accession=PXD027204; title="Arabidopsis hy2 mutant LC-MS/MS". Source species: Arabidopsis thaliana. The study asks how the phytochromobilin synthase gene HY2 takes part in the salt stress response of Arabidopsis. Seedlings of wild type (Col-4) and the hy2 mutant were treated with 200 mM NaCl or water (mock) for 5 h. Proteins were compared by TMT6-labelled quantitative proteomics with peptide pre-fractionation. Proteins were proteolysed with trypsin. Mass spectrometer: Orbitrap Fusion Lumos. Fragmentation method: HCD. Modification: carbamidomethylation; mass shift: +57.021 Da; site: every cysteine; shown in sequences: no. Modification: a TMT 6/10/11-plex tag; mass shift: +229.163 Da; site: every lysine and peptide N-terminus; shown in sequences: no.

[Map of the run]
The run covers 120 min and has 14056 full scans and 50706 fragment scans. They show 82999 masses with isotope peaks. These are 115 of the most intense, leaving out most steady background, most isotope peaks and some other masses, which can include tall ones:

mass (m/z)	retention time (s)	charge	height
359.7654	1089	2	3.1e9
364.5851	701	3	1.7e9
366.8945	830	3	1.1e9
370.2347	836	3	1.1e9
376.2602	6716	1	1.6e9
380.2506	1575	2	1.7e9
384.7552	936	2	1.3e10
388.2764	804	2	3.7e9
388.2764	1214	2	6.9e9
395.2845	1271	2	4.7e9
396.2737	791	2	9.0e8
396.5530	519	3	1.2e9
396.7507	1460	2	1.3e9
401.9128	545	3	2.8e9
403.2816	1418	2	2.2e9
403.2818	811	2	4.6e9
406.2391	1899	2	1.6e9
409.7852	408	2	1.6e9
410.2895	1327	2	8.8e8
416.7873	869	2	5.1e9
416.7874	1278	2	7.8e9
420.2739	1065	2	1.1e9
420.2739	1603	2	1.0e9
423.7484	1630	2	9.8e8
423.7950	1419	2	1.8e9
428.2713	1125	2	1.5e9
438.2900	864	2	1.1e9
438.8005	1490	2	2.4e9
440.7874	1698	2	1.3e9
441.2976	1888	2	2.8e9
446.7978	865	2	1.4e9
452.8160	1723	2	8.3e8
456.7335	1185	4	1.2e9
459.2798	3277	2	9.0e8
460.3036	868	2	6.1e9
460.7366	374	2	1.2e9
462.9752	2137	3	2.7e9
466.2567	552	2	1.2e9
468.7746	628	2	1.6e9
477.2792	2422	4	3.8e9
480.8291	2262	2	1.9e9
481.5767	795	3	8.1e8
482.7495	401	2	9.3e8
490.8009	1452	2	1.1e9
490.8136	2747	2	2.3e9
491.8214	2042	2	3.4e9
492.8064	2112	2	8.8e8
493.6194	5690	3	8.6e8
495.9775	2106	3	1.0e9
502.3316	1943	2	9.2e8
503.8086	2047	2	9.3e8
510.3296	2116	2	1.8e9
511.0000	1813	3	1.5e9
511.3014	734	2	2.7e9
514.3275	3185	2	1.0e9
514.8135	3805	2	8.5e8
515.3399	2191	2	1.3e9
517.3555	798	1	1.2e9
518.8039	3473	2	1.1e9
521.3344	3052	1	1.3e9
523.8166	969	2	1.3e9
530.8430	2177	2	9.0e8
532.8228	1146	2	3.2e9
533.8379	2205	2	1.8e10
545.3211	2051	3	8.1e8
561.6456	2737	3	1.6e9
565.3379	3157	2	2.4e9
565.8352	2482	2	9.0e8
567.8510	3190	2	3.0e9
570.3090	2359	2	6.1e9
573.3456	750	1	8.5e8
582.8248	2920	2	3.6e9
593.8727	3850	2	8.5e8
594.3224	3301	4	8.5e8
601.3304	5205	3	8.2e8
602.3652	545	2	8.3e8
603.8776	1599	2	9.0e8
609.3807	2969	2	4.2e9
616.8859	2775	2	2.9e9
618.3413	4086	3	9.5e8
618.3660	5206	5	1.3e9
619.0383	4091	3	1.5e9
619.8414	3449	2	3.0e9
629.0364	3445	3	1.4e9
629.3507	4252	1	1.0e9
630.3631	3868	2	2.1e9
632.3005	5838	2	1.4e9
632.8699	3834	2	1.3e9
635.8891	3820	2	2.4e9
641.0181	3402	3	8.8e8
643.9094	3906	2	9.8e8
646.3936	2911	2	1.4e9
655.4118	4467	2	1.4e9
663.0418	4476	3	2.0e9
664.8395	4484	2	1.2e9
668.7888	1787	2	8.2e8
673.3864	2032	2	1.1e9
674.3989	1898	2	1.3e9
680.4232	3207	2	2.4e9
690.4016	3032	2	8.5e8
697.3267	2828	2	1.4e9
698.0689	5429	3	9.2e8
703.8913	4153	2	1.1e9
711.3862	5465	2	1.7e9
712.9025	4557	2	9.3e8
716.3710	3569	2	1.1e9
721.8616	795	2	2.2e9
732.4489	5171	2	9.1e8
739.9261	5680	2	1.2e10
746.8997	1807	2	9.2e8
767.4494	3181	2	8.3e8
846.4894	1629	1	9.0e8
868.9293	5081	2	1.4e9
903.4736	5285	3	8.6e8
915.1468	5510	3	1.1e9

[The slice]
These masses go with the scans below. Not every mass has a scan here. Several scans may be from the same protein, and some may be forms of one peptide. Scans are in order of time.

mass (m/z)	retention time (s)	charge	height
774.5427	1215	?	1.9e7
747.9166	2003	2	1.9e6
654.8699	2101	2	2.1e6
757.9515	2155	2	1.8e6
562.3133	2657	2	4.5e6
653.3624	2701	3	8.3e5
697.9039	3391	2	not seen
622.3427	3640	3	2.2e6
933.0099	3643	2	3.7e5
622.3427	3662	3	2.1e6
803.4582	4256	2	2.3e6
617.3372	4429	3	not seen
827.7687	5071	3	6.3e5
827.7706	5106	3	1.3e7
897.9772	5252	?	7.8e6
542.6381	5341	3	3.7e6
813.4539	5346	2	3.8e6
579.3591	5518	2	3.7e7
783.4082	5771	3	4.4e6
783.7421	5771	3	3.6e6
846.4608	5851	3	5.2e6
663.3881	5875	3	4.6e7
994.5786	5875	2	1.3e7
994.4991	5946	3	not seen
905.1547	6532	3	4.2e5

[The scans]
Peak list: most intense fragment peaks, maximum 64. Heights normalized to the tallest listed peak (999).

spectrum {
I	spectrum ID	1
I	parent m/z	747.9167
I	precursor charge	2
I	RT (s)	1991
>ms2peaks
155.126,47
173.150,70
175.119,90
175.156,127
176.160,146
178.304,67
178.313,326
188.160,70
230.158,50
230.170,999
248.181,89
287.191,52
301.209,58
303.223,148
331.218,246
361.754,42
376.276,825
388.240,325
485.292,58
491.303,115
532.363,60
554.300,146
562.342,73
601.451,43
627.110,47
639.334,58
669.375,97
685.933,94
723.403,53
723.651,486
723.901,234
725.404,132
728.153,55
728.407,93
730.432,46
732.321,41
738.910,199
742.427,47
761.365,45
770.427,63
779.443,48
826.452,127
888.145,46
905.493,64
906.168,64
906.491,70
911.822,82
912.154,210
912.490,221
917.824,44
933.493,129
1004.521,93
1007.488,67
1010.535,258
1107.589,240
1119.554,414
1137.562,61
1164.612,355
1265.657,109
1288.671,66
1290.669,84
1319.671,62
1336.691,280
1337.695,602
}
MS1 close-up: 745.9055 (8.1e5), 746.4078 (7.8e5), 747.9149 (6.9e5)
Possible sequences: {"TGPPSTYADK": "near certain"}
From: Leucine--tRNA ligase, cytoplasmic (At1g09620, F4I116)
Ion assignments:
ion	m/z
intact tag	230.170
a1	303.223
b1	331.218
y1	376.276
b2	388.240
b3	485.292
y2	491.303
y8^2	554.300
y3	562.342
b5	669.375
y4	725.404
prec-H2O^2	738.910
a6	742.427
b6	770.427
y5	826.452
a7	905.493
a7 iso1	906.491
b7	933.493
b8	1004.521
y7	1010.535
y8	1107.589
b9	1119.554
y9	1164.612

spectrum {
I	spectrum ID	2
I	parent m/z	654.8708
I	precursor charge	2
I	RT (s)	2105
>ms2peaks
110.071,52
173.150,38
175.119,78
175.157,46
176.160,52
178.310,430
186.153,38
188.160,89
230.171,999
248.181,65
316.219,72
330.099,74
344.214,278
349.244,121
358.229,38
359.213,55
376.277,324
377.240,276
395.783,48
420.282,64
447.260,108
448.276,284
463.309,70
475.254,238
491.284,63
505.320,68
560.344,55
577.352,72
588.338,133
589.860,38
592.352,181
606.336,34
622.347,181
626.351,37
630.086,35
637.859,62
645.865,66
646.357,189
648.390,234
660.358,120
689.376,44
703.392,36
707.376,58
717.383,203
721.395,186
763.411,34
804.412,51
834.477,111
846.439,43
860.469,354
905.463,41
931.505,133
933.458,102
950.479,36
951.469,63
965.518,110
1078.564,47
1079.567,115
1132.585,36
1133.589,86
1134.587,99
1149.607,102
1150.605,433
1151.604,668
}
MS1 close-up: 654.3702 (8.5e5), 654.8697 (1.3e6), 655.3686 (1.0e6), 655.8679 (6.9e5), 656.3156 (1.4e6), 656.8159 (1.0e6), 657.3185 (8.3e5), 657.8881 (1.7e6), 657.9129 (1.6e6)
Possible sequences: {"NMIESEK": "very likely"}
From: Small ribosomal subunit biogenesis GTPase RsgA 1, mitochondrial (rsgA, Q4V399)
Ion assignments:
ion	m/z
intact tag	230.171
a1	316.219
b1	344.214
y1	376.277
a2	447.260
b2	475.254
y2	505.320
a3	560.344
b3	588.338
y3	592.352
prec-H2O^2	645.865
prec-NH3^2	646.357
b4	717.383
y4	721.395
b5	804.412
y5	834.477
a6	905.463
b6	933.458
y6	965.518
Probably co-isolated: FAPDANSK (2+), giving b2 448.276, y2 463.309, y3 577.352, y4 648.390, b4 660.358, y5 763.411, y6 860.469, y7 931.505

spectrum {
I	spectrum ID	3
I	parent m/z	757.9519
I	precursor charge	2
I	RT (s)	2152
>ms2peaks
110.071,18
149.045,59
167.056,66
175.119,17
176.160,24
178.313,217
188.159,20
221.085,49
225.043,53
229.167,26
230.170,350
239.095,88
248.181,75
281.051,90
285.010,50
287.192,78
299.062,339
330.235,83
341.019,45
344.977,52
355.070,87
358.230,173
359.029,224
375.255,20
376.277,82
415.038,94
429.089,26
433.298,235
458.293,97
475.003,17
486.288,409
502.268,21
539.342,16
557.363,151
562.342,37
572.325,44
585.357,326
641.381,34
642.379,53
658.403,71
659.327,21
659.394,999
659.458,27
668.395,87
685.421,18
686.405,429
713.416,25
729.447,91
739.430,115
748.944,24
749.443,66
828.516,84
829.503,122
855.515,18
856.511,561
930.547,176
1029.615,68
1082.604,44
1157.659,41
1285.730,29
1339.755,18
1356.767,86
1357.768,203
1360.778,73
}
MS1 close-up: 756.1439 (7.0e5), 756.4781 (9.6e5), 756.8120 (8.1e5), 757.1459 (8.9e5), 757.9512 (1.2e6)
Possible sequences: {"GAQVTAVPEGK": "near certain"}
From: Leucine--tRNA ligase, cytoplasmic (At1g09620, F4I116)
Ion assignments:
ion	m/z
intact tag	230.170
b1	287.192
a2	330.235
b2	358.230
y1	376.277
y2	433.298
a3	458.293
b3	486.288
a4	557.363
y3	562.342
b4	585.357
y4-H2O	641.381
y4	659.394
b5-H2O	668.395
b5	686.405
b6-H2O	739.430
prec-H2O^2	748.944
prec-NH3^2	749.443
a7	828.516
y6	829.503
b7	856.511
y7	930.547
y8	1029.615
b9	1082.604

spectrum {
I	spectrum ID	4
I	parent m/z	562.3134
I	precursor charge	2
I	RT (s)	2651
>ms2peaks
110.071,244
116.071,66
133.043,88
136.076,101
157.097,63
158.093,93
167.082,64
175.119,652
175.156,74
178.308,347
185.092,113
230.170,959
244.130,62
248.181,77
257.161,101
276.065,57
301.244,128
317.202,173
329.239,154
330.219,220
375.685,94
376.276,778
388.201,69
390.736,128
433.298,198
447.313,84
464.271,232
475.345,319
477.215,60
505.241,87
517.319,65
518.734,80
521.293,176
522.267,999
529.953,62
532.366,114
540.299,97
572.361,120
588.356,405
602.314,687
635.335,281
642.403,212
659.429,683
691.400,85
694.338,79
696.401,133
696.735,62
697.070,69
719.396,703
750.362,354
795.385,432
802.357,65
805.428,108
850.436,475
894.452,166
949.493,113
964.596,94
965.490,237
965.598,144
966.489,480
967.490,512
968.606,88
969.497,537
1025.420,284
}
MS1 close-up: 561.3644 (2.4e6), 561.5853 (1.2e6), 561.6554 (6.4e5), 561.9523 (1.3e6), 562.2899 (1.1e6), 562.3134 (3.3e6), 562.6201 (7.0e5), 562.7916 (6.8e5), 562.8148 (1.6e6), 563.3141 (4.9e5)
Possible sequences: {"VTSAMMVR": "near certain"}
From: Pectinesterase inhibitor domain-containing protein (AXX17_At5g61890, A0A178UQH6)
Ion assignments:
ion	m/z
y1-NH3	158.093
y1	175.119
intact tag	230.170
y2-NH3	257.161
a1	301.244
b1	329.239
y3-NH3	388.201
b3	517.319
b4	588.356
a5	691.400
y6	694.338
b5	719.396
y7	795.385
b6	850.436

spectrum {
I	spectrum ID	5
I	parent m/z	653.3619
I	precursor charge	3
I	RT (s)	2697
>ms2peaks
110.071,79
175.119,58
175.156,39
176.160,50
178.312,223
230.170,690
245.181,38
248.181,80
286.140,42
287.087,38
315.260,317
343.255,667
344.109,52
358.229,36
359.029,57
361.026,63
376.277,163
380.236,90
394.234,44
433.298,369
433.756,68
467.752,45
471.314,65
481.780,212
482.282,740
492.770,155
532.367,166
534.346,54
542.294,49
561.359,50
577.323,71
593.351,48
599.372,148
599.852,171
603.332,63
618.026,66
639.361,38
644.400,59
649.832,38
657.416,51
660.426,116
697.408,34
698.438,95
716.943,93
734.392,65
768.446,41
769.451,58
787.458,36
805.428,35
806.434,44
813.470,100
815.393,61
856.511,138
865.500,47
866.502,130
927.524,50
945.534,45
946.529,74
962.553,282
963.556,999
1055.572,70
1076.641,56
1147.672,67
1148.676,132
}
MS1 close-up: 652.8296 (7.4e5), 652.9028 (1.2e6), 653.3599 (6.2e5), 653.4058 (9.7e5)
Possible sequences: {"AGLQVDNGANEQVGK": "near certain"}
From: Auxin efflux carrier component 7 (PIN7, Q940Y5)
Ion assignments:
ion	m/z
intact tag	230.170
b2	358.229
y1	376.277
y2	433.298
b3	471.314
y3	532.367
b4	599.372
y4	660.426
b5	698.438
b6	813.470
b9	1055.572

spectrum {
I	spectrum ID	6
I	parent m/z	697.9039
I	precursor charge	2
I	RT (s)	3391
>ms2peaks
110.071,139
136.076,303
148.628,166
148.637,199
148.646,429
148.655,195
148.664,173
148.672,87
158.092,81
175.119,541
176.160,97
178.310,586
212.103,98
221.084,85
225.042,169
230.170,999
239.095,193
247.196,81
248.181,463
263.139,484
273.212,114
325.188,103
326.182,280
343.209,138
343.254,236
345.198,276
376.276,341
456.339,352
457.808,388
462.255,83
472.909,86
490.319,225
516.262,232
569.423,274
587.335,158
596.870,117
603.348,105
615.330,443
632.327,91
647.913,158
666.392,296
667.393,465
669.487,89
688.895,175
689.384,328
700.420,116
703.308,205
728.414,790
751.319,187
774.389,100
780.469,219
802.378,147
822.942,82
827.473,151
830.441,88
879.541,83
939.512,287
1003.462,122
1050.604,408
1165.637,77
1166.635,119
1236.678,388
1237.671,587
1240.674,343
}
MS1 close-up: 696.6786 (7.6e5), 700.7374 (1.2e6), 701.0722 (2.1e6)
Possible sequences: {"DGNVLPNLPAR": "near certain"}
From: Calcium-transporting ATPase 2, endoplasmic reticulum-type (ECA2, O23087)
Ion assignments:
ion	m/z
y1-NH3	158.092
y1	175.119
intact tag	230.170
int LPN	325.188
y3-NH3	326.182
y3	343.209
b1	345.198
b3	516.262
a4	587.335
b4	615.330
y6	667.393
prec-H2O^2	688.895
prec-NH3^2	689.384
a5	700.420
b5	728.414
y7	780.469
y8	879.541
b7	939.512
y10	1050.604

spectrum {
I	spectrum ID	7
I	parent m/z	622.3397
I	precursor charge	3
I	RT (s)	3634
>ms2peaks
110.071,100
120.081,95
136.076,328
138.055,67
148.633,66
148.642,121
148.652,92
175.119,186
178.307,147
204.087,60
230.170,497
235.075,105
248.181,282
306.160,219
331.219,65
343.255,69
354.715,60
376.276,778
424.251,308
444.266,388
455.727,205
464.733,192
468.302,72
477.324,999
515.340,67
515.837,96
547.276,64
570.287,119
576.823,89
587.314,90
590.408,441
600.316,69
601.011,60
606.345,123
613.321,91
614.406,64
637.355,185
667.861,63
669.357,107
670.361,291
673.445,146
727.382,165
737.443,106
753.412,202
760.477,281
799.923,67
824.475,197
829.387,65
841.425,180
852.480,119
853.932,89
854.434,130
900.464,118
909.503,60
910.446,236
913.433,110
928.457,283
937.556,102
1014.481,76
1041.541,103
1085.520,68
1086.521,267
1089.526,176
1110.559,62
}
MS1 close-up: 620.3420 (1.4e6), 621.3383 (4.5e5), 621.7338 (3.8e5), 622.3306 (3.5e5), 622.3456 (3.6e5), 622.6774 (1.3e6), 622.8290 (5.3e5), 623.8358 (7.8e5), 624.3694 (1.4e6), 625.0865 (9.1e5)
Possible sequences: {"DVPEGNSLSM[Oxidation]ITK": "near certain"}
From: DEAD-box ATP-dependent RNA helicase 3, chloroplastic (RH3, Q8L7S8)
Ion assignments:
ion	m/z
intact tag	230.170
y1	376.276
b2	444.266
y2	477.324
y3	590.408
prec-CH4SO^3	601.011
b4	670.361
y4-CH4SO	673.445
b5	727.382
y4	737.443
y5-CH4SO	760.477
y5	824.475
b6	841.425
a7	900.464
b7-H2O	910.446
b7	928.457
y6	937.556
b8	1041.541
b9-H2O	1110.559

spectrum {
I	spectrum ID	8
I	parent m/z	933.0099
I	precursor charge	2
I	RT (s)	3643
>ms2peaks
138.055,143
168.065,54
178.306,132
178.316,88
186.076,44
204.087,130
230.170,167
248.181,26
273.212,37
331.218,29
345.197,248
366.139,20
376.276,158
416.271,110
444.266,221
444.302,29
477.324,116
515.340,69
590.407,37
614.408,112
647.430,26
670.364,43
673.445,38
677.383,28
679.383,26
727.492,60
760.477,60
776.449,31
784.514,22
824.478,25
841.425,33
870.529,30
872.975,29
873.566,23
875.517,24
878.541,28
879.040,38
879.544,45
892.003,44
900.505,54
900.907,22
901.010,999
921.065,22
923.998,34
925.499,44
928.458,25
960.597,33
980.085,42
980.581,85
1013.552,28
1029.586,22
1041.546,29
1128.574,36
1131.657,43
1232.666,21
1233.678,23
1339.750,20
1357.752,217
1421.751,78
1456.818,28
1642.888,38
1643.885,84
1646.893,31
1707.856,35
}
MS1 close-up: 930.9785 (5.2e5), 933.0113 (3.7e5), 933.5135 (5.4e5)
Same neutral mass as scan 7, at another charge and at about the same time. Shared peaks include that scan's b4, b6, b7, b8, y1, y2, y3 and y5.
Possible sequences: {"DVPEGNSLSM[Oxidation]ITK": "near certain"}
From: DEAD-box ATP-dependent RNA helicase 3, chloroplastic (RH3, Q8L7S8)
Ion assignments:
ion	m/z
intact tag	230.170
b1	345.197
y1	376.276
a2	416.271
b2	444.266
y2	477.324
y3	590.407
b4	670.364
y4-CH4SO	673.445
y5-CH4SO	760.477
y5	824.478
b6	841.425
y6-CH4SO	873.566
prec-CH4SO^2	901.010
prec-H2O^2	923.998
b7	928.458
y7-CH4SO	960.597
a8	1013.552
b8	1041.546
b9	1128.574
y9-CH4SO	1131.657
y11-CH4SO	1357.752
y11	1421.751
y12-CH4SO	1456.818

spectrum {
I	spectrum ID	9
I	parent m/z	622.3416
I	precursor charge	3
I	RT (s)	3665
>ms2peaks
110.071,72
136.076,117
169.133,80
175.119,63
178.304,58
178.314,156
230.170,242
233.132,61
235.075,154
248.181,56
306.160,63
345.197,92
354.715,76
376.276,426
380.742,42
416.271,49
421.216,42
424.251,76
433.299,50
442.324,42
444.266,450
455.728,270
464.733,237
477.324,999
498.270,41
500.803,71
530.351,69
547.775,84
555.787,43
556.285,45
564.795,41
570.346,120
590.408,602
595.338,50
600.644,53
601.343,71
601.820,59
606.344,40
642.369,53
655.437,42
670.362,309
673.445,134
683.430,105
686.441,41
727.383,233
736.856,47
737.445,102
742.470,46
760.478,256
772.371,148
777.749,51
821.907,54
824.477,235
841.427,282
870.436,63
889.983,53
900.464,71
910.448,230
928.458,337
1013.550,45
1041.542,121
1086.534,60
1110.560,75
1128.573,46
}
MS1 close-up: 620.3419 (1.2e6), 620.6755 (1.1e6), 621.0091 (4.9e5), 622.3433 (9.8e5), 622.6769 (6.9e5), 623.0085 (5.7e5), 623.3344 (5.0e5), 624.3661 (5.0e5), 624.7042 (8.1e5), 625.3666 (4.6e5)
The same neutral mass as scan 8, at another charge and at about the same time. Recurring here: scan 8's b6, b7, b8, b9, y1, y2, y3 and y5.
Possible sequences: {"DVPEGNSLSM[Oxidation]ITK": "near certain"}
From: DEAD-box ATP-dependent RNA helicase 3, chloroplastic (RH3, Q8L7S8)
Ion assignments:
ion	m/z
intact tag	230.170
int SM[Oxidation]	235.075
b1	345.197
y1	376.276
a2	416.271
b2	444.266
y2	477.324
y3	590.408
a4	642.369
b4	670.362
y4-CH4SO	673.445
b5	727.383
y4	737.445
y5-CH4SO	760.478
y5	824.477
b6	841.427
a7	900.464
b7-H2O	910.448
b7	928.458
a8	1013.550
b8	1041.542
b9-H2O	1110.560
b9	1128.573

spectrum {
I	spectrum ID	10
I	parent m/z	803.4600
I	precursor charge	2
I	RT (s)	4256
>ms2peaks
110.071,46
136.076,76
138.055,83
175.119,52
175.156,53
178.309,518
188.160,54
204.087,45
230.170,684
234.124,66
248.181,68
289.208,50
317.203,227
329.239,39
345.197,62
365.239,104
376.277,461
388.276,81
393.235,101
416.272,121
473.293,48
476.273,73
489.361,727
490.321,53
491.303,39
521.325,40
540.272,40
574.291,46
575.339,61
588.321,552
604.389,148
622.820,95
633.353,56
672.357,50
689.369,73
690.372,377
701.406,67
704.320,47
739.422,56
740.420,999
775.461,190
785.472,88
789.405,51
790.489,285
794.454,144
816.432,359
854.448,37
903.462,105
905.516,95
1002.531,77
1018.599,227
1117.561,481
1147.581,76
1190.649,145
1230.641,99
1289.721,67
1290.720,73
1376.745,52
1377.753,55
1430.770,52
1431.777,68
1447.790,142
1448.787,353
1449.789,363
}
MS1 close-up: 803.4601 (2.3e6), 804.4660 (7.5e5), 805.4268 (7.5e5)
Possible sequences: {"SVGDLN[Deamidated]SVDLK": "near certain"}
From: Phosphoglycerate kinase 2, chloroplastic (At1g56190, P50318)
Ion assignments:
ion	m/z
intact tag	230.170
a1	289.208
b1	317.203
y1	376.277
a2	388.276
b2	416.272
b3	473.293
y2	489.361
b4	588.321
y3	604.389
b5	701.406
y5	790.489
prec-H2O^2	794.454
b6	816.432
b7	903.462
y6	905.516
b8	1002.531
y7	1018.599
b9	1117.561
y9	1190.649
b10	1230.641
y10	1289.721
y10 iso1	1290.720

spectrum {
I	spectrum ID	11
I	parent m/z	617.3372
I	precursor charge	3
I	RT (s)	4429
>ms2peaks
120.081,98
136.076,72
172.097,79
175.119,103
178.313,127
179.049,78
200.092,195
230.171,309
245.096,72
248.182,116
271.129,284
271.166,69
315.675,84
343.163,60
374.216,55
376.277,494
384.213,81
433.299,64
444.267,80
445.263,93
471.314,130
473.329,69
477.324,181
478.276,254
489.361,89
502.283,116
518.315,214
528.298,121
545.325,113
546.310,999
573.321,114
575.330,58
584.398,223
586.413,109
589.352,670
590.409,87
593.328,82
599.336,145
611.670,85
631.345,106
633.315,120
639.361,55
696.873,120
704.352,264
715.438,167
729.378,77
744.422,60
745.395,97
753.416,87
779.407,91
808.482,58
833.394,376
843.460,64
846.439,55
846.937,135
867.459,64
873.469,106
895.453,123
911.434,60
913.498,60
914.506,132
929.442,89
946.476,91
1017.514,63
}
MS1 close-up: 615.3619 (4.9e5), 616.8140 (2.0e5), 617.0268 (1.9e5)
Relative to scan 7, the neutral mass is about 15.01 Da lighter. Recurring here: that scan's b2, y1, y2 and y3.
Possible sequences: {"DVPEGN[Deamidated]SLSMITK": "likely"}
From: DEAD-box ATP-dependent RNA helicase 3, chloroplastic (RH3, Q8L7S8), if the peptide is right
Ion assignments:
ion	m/z
intact tag	230.171
y1	376.277
b2	444.267
y2	477.324
y3	590.409
y12^2	753.416
y5	808.482
b7-H2O	911.434
b7	929.442

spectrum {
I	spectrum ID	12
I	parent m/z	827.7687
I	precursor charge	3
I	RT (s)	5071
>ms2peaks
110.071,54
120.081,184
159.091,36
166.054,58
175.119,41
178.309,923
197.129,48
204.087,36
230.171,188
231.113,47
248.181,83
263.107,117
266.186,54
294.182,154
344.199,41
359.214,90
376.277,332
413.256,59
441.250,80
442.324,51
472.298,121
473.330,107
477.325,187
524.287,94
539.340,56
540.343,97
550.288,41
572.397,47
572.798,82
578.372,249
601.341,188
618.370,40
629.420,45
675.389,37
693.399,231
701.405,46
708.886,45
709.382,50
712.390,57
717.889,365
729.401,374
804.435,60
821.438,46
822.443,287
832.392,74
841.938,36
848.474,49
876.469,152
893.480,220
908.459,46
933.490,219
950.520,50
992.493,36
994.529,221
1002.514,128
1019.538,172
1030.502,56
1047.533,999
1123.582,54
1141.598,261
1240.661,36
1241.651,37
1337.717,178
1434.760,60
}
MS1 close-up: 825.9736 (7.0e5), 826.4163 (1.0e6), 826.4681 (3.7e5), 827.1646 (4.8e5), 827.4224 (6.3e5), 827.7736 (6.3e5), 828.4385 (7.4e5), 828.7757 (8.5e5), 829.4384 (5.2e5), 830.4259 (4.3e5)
Possible sequences: {"EIEQFGNPPVFTAEDTTK": "near certain"}
From: Leucine--tRNA ligase, cytoplasmic (At1g09620, F4I116)
Ion assignments:
ion	m/z
imm F	120.081
int PV	197.129
intact tag	230.171
int PPV	294.182
int PVF	344.199
b1	359.214
y1	376.277
int PPVF	441.250
b2	472.298
y2	477.325
y3	578.372
b3	601.341
y4-H2O	675.389
y4	693.399
a4	701.405
y11-H2O^2	708.886
y11-NH3^2	709.382
y11^2	717.889
b4	729.401
y5-H2O	804.435
y5	822.443
a5	848.474
b5	876.469
y6	893.480
b6	933.490
y7	994.529
a7	1019.538
b7-NH3	1030.502
b7	1047.533
y8-H2O	1123.582
y8	1141.598
y9	1240.661
y10	1337.717
y11	1434.760

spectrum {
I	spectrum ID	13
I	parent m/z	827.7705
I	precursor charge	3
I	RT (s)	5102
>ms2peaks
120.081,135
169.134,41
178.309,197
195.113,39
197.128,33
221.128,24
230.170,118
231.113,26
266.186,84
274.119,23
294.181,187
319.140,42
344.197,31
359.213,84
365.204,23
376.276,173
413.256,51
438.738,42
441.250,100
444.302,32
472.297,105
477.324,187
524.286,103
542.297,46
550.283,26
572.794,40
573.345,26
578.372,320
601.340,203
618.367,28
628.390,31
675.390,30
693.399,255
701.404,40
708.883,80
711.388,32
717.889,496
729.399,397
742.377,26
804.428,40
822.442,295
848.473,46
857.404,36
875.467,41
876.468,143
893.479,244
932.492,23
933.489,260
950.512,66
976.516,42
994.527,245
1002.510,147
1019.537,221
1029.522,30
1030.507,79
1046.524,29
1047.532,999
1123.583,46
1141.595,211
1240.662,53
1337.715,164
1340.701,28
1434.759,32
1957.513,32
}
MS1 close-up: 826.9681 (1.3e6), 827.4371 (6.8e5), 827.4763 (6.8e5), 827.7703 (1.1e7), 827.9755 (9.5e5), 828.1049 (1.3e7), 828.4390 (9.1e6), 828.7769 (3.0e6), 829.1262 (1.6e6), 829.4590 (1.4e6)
Same precursor as scan 12. The peaks in common include that scan's y5, y6, y7, y8, y9, y10, y11 and y11^2.
Possible sequences: {"EIEQFGNPPVFTAEDTTK": "near certain"}
From: Leucine--tRNA ligase, cytoplasmic (At1g09620, F4I116)
Ion assignments:
ion	m/z
imm F	120.081
int PV-CO	169.134
int PP	195.113
int PV	197.128
intact tag	230.170
int PPV	294.181
int FGN	319.140
int PVF	344.197
b1	359.213
y1	376.276
int PPVF	441.250
a2	444.302
b2	472.297
y2	477.324
int PPVFT	542.297
a3	573.345
y3	578.372
b3	601.340
y4-H2O	675.390
y4	693.399
a4	701.404
y11-H2O^2	708.883
b4-H2O	711.388
y11^2	717.889
b4	729.399
y5-H2O	804.428
y5	822.442
a5	848.473
y6-H2O	875.467
b5	876.468
y6	893.479
b6	933.489
y7-H2O	976.516
y7	994.527
a7	1019.537
b7-H2O	1029.522
b7-NH3	1030.507
b7	1047.532
y8-H2O	1123.583
y8	1141.595
y9	1240.662
y10	1337.715
b10	1340.701
y11	1434.759

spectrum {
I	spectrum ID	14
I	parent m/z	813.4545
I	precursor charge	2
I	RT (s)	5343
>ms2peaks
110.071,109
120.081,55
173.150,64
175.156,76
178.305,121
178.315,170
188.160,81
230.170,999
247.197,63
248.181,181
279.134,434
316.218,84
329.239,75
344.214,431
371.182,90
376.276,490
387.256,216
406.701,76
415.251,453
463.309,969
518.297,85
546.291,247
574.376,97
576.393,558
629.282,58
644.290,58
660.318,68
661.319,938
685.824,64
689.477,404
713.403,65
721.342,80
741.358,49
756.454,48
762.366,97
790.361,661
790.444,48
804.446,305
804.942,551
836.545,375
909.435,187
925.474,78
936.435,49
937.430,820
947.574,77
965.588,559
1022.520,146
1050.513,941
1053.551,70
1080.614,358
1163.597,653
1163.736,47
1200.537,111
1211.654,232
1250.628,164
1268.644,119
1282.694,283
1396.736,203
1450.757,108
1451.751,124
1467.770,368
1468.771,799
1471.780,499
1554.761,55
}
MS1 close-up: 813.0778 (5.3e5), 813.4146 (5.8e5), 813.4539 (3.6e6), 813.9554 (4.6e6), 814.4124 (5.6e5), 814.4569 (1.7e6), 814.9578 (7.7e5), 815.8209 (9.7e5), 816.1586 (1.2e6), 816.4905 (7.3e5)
Possible sequences: {"NAMDEFLISK": "near certain"}
From: At5g45170 (At5g45170, Q6NMA9)
Ion assignments:
ion	m/z
imm F	120.081
intact tag	230.170
a1	316.218
b1	344.214
y1	376.276
a2	387.256
b2	415.251
y2	463.309
a3	518.297
b3	546.291
y3	576.393
b4-NH3	644.290
b4	661.319
y4	689.477
a5	762.366
b5	790.361
prec-H2O^2	804.446
prec-NH3^2	804.942
y5	836.545
a6	909.435
b6	937.430
y6-H2O	947.574
y6	965.588
a7	1022.520
b7	1050.513
y7	1080.614
b8	1163.597
y8	1211.654
b9	1250.628
y9	1282.694

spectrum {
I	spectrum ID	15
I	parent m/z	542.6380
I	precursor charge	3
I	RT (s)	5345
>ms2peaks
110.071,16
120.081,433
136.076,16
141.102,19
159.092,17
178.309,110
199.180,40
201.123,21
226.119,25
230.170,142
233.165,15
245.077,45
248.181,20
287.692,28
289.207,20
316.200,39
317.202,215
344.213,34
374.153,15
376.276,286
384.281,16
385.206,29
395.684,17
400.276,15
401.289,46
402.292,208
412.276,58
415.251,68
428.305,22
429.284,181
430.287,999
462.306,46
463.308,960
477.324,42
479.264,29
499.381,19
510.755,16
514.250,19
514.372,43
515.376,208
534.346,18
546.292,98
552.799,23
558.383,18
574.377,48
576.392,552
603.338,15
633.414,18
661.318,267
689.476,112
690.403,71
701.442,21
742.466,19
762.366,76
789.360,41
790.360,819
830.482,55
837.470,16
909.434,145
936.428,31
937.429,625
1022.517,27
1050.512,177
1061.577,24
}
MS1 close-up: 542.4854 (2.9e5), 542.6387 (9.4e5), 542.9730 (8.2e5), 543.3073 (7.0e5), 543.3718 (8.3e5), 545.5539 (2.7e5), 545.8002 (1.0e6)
Same neutral mass as scan 14, in a different charge state and at about the same time. Recurring here: that scan's b4, b5, b6, b7, y1, y2, y3 and y4.
Possible sequences: {"NAMDEFLISK": "near certain"}
From: At5g45170 (At5g45170, Q6NMA9)
Ion assignments:
ion	m/z
imm F	120.081
int IS	201.123
intact tag	230.170
int DE	245.077
b1	344.213
y1	376.276
b2	415.251
y2	463.308
b3	546.292
y3-H2O	558.383
y3	576.392
b4	661.318
y4	689.476
a5	762.366
b5	790.360
a6	909.434
b6	937.429
a7	1022.517
b7	1050.512

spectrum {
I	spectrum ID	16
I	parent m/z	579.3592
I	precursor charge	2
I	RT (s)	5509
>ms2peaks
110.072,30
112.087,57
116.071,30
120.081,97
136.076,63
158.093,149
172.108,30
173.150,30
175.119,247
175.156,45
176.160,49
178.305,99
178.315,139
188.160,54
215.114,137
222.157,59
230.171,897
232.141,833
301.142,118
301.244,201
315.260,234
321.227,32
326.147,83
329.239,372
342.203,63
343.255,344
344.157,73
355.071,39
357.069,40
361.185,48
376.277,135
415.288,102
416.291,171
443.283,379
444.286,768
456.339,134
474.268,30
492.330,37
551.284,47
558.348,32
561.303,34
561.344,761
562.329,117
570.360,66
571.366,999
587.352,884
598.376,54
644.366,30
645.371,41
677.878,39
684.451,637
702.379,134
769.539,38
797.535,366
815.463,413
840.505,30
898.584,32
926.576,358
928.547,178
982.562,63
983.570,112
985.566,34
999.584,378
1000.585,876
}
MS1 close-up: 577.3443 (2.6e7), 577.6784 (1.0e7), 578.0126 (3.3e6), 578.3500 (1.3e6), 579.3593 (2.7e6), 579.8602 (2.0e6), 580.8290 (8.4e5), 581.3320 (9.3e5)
Possible sequences: {"IIDLIEGR": "near certain"}
From: DEAD-box ATP-dependent RNA helicase 3, chloroplastic (RH3, Q8L7S8)
Ion assignments:
ion	m/z
imm R-NH3	112.087
y1-NH3	158.093
y1	175.119
y2-NH3	215.114
intact tag	230.171
y2	232.141
a1	315.260
int IDL	342.203
b1	343.255
y3-NH3	344.157
y3	361.185
b2	456.339
y4	474.268
b3	571.366
y5	587.352
b4	684.451
y6	702.379
a5	769.539
b5	797.535
y7	815.463
a6	898.584
b6	926.576

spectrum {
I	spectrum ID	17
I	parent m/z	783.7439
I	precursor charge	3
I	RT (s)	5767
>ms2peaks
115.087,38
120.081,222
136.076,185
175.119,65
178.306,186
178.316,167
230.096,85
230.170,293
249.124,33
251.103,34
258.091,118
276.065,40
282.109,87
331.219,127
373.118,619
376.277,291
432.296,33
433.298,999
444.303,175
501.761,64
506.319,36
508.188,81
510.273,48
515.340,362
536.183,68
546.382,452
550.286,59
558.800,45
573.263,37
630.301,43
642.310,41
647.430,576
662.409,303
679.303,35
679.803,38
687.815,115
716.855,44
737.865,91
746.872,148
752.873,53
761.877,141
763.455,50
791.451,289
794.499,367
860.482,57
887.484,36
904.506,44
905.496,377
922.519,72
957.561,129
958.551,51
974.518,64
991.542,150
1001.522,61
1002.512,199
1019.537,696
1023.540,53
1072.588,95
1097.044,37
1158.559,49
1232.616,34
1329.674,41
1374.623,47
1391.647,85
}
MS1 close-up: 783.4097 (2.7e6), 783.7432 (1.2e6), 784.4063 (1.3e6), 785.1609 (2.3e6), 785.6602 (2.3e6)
Possible sequences: {"TIAFENNPCDYFTLGK at M+1": "near certain"}
From: Calcium-transporting ATPase 2, endoplasmic reticulum-type (ECA2, O23087)
Ion assignments:
ion	m/z
imm F	120.081
imm Y	136.076
int PC-CO	230.096
intact tag	230.170
int FT	249.124
int PC	258.091
int CD	276.065
b1	331.219
int PCD	373.118
y1	376.277
y2	433.298
b2	444.303
b3	515.340
int PCDY	536.183
y3	546.382
y4	647.430
b4	662.409
a5	763.455
b5	791.451
y5	794.499
b6-H2O	887.484
b6	905.496
y6	957.561
a7	991.542
b7-H2O	1001.522
b7-NH3	1002.512
b7	1019.537
y7	1072.588
y8	1232.616
y9	1329.674
b10-NH3	1374.623
b10	1391.647

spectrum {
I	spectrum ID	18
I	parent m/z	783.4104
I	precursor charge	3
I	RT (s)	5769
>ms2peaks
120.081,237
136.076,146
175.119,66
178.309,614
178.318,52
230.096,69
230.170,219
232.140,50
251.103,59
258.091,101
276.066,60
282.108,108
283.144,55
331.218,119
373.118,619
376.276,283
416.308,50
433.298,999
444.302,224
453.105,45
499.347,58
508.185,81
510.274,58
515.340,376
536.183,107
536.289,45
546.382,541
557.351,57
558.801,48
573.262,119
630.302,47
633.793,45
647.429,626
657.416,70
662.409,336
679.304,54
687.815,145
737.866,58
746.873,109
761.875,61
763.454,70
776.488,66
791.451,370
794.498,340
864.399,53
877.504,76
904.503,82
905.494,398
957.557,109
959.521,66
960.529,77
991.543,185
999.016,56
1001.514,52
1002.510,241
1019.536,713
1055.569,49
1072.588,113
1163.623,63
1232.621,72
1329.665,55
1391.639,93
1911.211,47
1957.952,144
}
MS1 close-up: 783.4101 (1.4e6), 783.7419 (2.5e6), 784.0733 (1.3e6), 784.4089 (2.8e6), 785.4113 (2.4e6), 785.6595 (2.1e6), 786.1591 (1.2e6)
Possible sequences: {"TIAFENNPCDYFTLGK": "very likely"}
From: Calcium-transporting ATPase 2, endoplasmic reticulum-type (ECA2, O23087)
Ion assignments:
ion	m/z
imm F	120.081
imm Y	136.076
int PC-CO	230.096
intact tag	230.170
int PC	258.091
int CD	276.066
b1	331.218
int PCD	373.118
y1	376.276
a2	416.308
y2	433.298
b2	444.302
b3	515.340
int PCDY	536.183
y3	546.382
y4	647.429
b4	662.409
a5	763.454
y5-H2O	776.488
b5	791.451
y5	794.498
a6	877.504
b6	905.494
y6	957.557
a7	991.543
b7-NH3	1002.510
b7	1019.536
y7-NH3	1055.569
y7	1072.588
y8	1232.621
y9	1329.665
b10	1391.639

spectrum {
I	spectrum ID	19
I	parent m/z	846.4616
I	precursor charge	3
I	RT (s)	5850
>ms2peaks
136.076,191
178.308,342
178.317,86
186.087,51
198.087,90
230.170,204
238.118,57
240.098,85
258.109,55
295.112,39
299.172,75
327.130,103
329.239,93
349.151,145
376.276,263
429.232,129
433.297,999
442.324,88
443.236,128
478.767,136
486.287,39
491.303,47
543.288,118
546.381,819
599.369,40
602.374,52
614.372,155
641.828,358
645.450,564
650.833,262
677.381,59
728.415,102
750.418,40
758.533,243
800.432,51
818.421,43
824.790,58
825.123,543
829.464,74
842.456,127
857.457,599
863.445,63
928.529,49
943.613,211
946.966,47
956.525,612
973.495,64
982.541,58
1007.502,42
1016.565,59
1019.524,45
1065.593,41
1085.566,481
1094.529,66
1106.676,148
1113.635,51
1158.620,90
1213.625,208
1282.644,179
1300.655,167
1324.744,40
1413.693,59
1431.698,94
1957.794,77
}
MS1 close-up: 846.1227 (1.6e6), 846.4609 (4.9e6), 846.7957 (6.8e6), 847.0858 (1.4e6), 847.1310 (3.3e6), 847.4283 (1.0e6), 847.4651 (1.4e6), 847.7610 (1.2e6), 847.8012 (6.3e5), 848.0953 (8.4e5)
Possible sequences: {"VIGDNEVEQSMYGQLVLGK": "near certain"}
From: At5g45170 (At5g45170, Q6NMA9)
Ion assignments:
ion	m/z
imm Y	136.076
int GQ	186.087
intact tag	230.170
int EQ-H2O	240.098
int EQ	258.109
int MY	295.112
int GQL	299.172
b1	329.239
int YGQ	349.151
y1	376.276
y2	433.297
b2	442.324
y3	546.381
b4	614.372
y4	645.450
b5	728.415
y5	758.533
a6	829.464
b6	857.457
a7	928.529
y7	943.613
b7	956.525
b8	1085.566
y8	1106.676
b9	1213.625
b10-H2O	1282.644
b10	1300.655
y10	1324.744
b11-H2O	1413.693
b11	1431.698

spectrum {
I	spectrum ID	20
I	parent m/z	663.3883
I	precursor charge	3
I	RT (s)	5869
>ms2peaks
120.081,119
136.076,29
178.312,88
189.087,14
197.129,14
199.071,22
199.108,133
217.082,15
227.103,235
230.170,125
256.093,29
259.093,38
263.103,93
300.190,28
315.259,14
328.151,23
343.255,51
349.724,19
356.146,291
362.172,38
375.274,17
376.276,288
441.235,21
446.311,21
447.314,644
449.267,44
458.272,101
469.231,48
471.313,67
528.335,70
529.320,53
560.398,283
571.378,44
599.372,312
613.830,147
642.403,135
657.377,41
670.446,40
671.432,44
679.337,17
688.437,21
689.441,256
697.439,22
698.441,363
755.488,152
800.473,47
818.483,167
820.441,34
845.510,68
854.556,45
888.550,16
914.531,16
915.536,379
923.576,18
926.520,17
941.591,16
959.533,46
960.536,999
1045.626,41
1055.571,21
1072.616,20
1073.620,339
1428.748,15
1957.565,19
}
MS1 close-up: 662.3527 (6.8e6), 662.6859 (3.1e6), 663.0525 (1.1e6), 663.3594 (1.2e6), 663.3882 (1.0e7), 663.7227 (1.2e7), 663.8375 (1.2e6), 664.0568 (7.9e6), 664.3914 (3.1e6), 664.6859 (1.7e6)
Possible sequences: {"IQGAVFDLPEEIAK": "near certain"}
From: DEAD-box ATP-dependent RNA helicase 3, chloroplastic (RH3, Q8L7S8)
Ion assignments:
ion	m/z
imm F	120.081
int PE-CO	199.108
int PE	227.103
intact tag	230.170
int EE	259.093
int FD	263.103
a1	315.259
b1	343.255
int PEE	356.146
int VFD	362.172
y1	376.276
y2	447.314
y6-H2O^2	449.267
y6^2	458.272
int LPEE	469.231
b2	471.313
b3	528.335
y3	560.398
a4	571.378
b4	599.372
a5	670.446
y4-H2O	671.432
y4	689.441
b5	698.441
y5-H2O	800.473
y5	818.483
b6	845.510
y6	915.536
b7	960.536
a8	1045.626
b8	1073.620
b11	1428.748

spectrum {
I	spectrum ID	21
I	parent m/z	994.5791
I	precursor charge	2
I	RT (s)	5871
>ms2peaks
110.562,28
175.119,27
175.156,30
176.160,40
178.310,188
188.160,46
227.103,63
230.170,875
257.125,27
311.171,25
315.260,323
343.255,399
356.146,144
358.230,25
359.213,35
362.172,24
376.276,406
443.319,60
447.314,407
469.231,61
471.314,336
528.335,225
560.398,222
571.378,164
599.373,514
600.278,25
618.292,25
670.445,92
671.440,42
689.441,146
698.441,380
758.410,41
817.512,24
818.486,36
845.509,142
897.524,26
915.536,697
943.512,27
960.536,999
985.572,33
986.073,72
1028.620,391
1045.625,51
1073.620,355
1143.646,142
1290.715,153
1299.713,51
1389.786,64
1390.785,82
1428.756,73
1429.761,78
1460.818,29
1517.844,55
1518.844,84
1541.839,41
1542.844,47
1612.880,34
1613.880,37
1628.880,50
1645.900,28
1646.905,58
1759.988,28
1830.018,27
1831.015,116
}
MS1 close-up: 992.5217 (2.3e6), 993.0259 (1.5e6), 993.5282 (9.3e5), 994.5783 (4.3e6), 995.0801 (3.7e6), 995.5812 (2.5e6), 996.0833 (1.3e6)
The same neutral mass as scan 20, in a different charge state and at about the same time. Recurring here: that scan's b8, b11, y1, y2, y3, y4, y5 and y6.
Possible sequences: {"IQGAVFDLPEEIAK": "near certain"}
From: DEAD-box ATP-dependent RNA helicase 3, chloroplastic (RH3, Q8L7S8)
Ion assignments:
ion	m/z
int PE	227.103
intact tag	230.170
int QGA	257.125
a1	315.260
b1	343.255
int PEE	356.146
int VFD	362.172
y1	376.276
a2	443.319
y2	447.314
int LPEE	469.231
b2	471.314
b3	528.335
y3	560.398
a4	571.378
b4	599.373
a5	670.445
y4	689.441
b5	698.441
a6	817.512
y5	818.486
b6	845.509
y6-H2O	897.524
y6	915.536
b7-NH3	943.512
b7	960.536
prec-H2O^2	985.572
prec-NH3^2	986.073
y7	1028.620
a8	1045.625
b8	1073.620
y8	1143.646
y9	1290.715
b10	1299.713
y10	1389.786
y10 iso1	1390.785
b11	1428.756
b11 iso1	1429.761
y11	1460.818
y12	1517.844
y12 iso1	1518.844
b12	1541.839
b12 iso1	1542.844
b13	1612.880
b13 iso1	1613.880
y13-NH3	1628.880
y13	1645.900

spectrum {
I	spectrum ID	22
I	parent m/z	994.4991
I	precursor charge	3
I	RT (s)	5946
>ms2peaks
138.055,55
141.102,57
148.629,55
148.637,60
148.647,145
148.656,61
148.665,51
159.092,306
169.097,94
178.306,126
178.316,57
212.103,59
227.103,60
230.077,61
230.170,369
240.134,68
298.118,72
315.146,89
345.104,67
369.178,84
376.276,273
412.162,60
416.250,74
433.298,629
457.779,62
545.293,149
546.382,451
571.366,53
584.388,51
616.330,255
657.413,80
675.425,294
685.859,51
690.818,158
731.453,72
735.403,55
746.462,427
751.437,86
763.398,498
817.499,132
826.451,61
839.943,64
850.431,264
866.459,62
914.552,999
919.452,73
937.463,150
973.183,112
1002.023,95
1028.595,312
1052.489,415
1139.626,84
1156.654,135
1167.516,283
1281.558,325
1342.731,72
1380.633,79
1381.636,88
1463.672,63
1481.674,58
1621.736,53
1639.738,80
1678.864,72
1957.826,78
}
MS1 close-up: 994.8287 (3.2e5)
Possible sequences: {"WEAFSSDN[Deamidated]NVTSAWQNPAAELGK": "very likely"}
From: Probable clathrin assembly protein At4g32285 (At4g32285, Q8S9J8)
Ion assignments:
ion	m/z
int PA-CO	141.102
imm W	159.092
int PA	169.097
int NP	212.103
int N[Deamidated]N	230.077
intact tag	230.170
int PAA	240.134
int WQ	315.146
int DN[Deamidated]N	345.104
int PAAE	369.178
y1	376.276
b1	416.250
y2	433.298
y7^2	457.779
b2	545.293
y3	546.382
b3	616.330
y4-H2O	657.413
y4	675.425
a4	735.403
y5	746.462
b4	763.398
y6	817.499
b5	850.431
y7	914.552
b6-H2O	919.452
b6	937.463
y8	1028.595
b7	1052.489
y9-NH3	1139.626
y9	1156.654
b8	1167.516
b9	1281.558
y10	1342.731
b10	1380.633
b10 iso1	1381.636
b11-H2O	1463.672
b11	1481.674
b13-H2O	1621.736
b13	1639.738

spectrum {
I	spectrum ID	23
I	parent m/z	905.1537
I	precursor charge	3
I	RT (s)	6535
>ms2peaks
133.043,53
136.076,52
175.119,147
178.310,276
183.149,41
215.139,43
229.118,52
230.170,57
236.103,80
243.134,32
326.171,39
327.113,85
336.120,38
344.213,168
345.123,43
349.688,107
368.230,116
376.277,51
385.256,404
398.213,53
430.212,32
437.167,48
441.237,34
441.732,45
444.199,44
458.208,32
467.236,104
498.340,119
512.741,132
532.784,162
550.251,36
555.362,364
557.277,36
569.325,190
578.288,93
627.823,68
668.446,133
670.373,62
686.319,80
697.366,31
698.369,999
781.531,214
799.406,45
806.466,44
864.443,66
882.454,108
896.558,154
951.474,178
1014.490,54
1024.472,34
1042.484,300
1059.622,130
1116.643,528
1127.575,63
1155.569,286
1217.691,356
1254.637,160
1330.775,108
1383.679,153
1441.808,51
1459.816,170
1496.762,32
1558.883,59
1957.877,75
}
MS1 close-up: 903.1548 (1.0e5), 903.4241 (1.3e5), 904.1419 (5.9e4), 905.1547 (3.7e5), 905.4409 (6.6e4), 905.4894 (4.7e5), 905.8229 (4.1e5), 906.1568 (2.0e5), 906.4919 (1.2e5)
Possible sequences: {"NPQEPSCLVELTGYDLIGLPLR": "near certain"}
From: Leucine--tRNA ligase, cytoplasmic (At1g09620, F4I116)
Ion assignments:
ion	m/z
imm C(cam)	133.043
imm Y	136.076
y1	175.119
int LT	215.139
int VE	229.118
intact tag	230.170
int EL	243.134
int PSC-H2O	327.113
int GYD	336.120
b1	344.213
int PSC	345.123
y3-NH3	368.230
y3	385.256
int TGYD	437.167
int PSCL	458.208
y4	498.340
y5	555.362
int PSCLV	557.277
b3	569.325
y6	668.446
a4	670.373
int PSCLVE	686.319
b4	698.369
y7	781.531
b6-H2O	864.443
b6	882.454
y8	896.558
a7	1014.490
b7-H2O	1024.472
b7	1042.484
y9	1059.622
y10	1116.643
a8	1127.575
b8	1155.569
y11	1217.691
b9	1254.637
y12	1330.775
b10	1383.679
y13-H2O	1441.808
y13	1459.816
b11	1496.762
y14	1558.883

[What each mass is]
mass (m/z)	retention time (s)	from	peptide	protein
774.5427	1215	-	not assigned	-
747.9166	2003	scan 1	TGPPSTYADK	At1g09620
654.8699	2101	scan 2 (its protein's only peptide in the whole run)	NMIESEK	rsgA (rests on one peptide)
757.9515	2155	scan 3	GAQVTAVPEGK	At1g09620
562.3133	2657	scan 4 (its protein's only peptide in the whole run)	VTSAMMVR	Pectinesterase inhibitor domain-containing protein (A0A178UQH6) (rests on one peptide)
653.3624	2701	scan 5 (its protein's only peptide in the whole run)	AGLQVDNGANEQVGK	PIN7 (rests on one peptide)
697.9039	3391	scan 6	DGNVLPNLPAR	ECA2
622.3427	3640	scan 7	DVPEGNSLSM[Oxidation]ITK	RH3
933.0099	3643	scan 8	DVPEGNSLSM[Oxidation]ITK	RH3
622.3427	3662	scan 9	DVPEGNSLSM[Oxidation]ITK	RH3
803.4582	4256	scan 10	SVGDLN[Deamidated]SVDLK	At1g56190
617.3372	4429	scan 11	DVPEGN[Deamidated]SLSMITK (uncertain)	RH3, if the peptide is right
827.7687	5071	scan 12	EIEQFGNPPVFTAEDTTK	At1g09620
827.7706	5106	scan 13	EIEQFGNPPVFTAEDTTK	At1g09620
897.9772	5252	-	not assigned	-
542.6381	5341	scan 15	NAMDEFLISK	At5g45170 (Q6NMA9)
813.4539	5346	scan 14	NAMDEFLISK	At5g45170 (Q6NMA9)
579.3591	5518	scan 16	IIDLIEGR	RH3
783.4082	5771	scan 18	TIAFENNPCDYFTLGK	ECA2
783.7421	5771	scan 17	TIAFENNPCDYFTLGK at M+1	ECA2
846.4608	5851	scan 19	VIGDNEVEQSMYGQLVLGK	At5g45170 (Q6NMA9)
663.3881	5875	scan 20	IQGAVFDLPEEIAK	RH3
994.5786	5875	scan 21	IQGAVFDLPEEIAK	RH3
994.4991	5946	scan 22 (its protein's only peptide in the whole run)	WEAFSSDN[Deamidated]NVTSAWQNPAAELGK	At4g32285 (rests on one peptide)
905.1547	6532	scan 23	NPQEPSCLVELTGYDLIGLPLR	At1g09620

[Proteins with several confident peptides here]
- Scans 1, 3, 12, 13 and 23: 4 peptides of Leucine--tRNA ligase, cytoplasmic (At1g09620, F4I116). These scans cover residues 107-124, 346-367, 785-794 and 928-938 of its 1091 residues.
- Scans 6, 17 and 18: 2 peptides of Calcium-transporting ATPase 2, endoplasmic reticulum-type (ECA2, O23087). These scans cover residues 140-150 and 930-945 of its 1054 residues.
- Scans 7, 8, 9, 16, 20 and 21: 3 peptides of DEAD-box ATP-dependent RNA helicase 3, chloroplastic (RH3, Q8L7S8). These scans cover residues 239-246, 596-609 and 615-627 of its 748 residues. Scan 11 may belong here too.
- Scans 14, 15 and 19: 2 peptides of At5g45170 (At5g45170, Q6NMA9). These scans cover residues 165-174 and 227-245 of its 372 residues.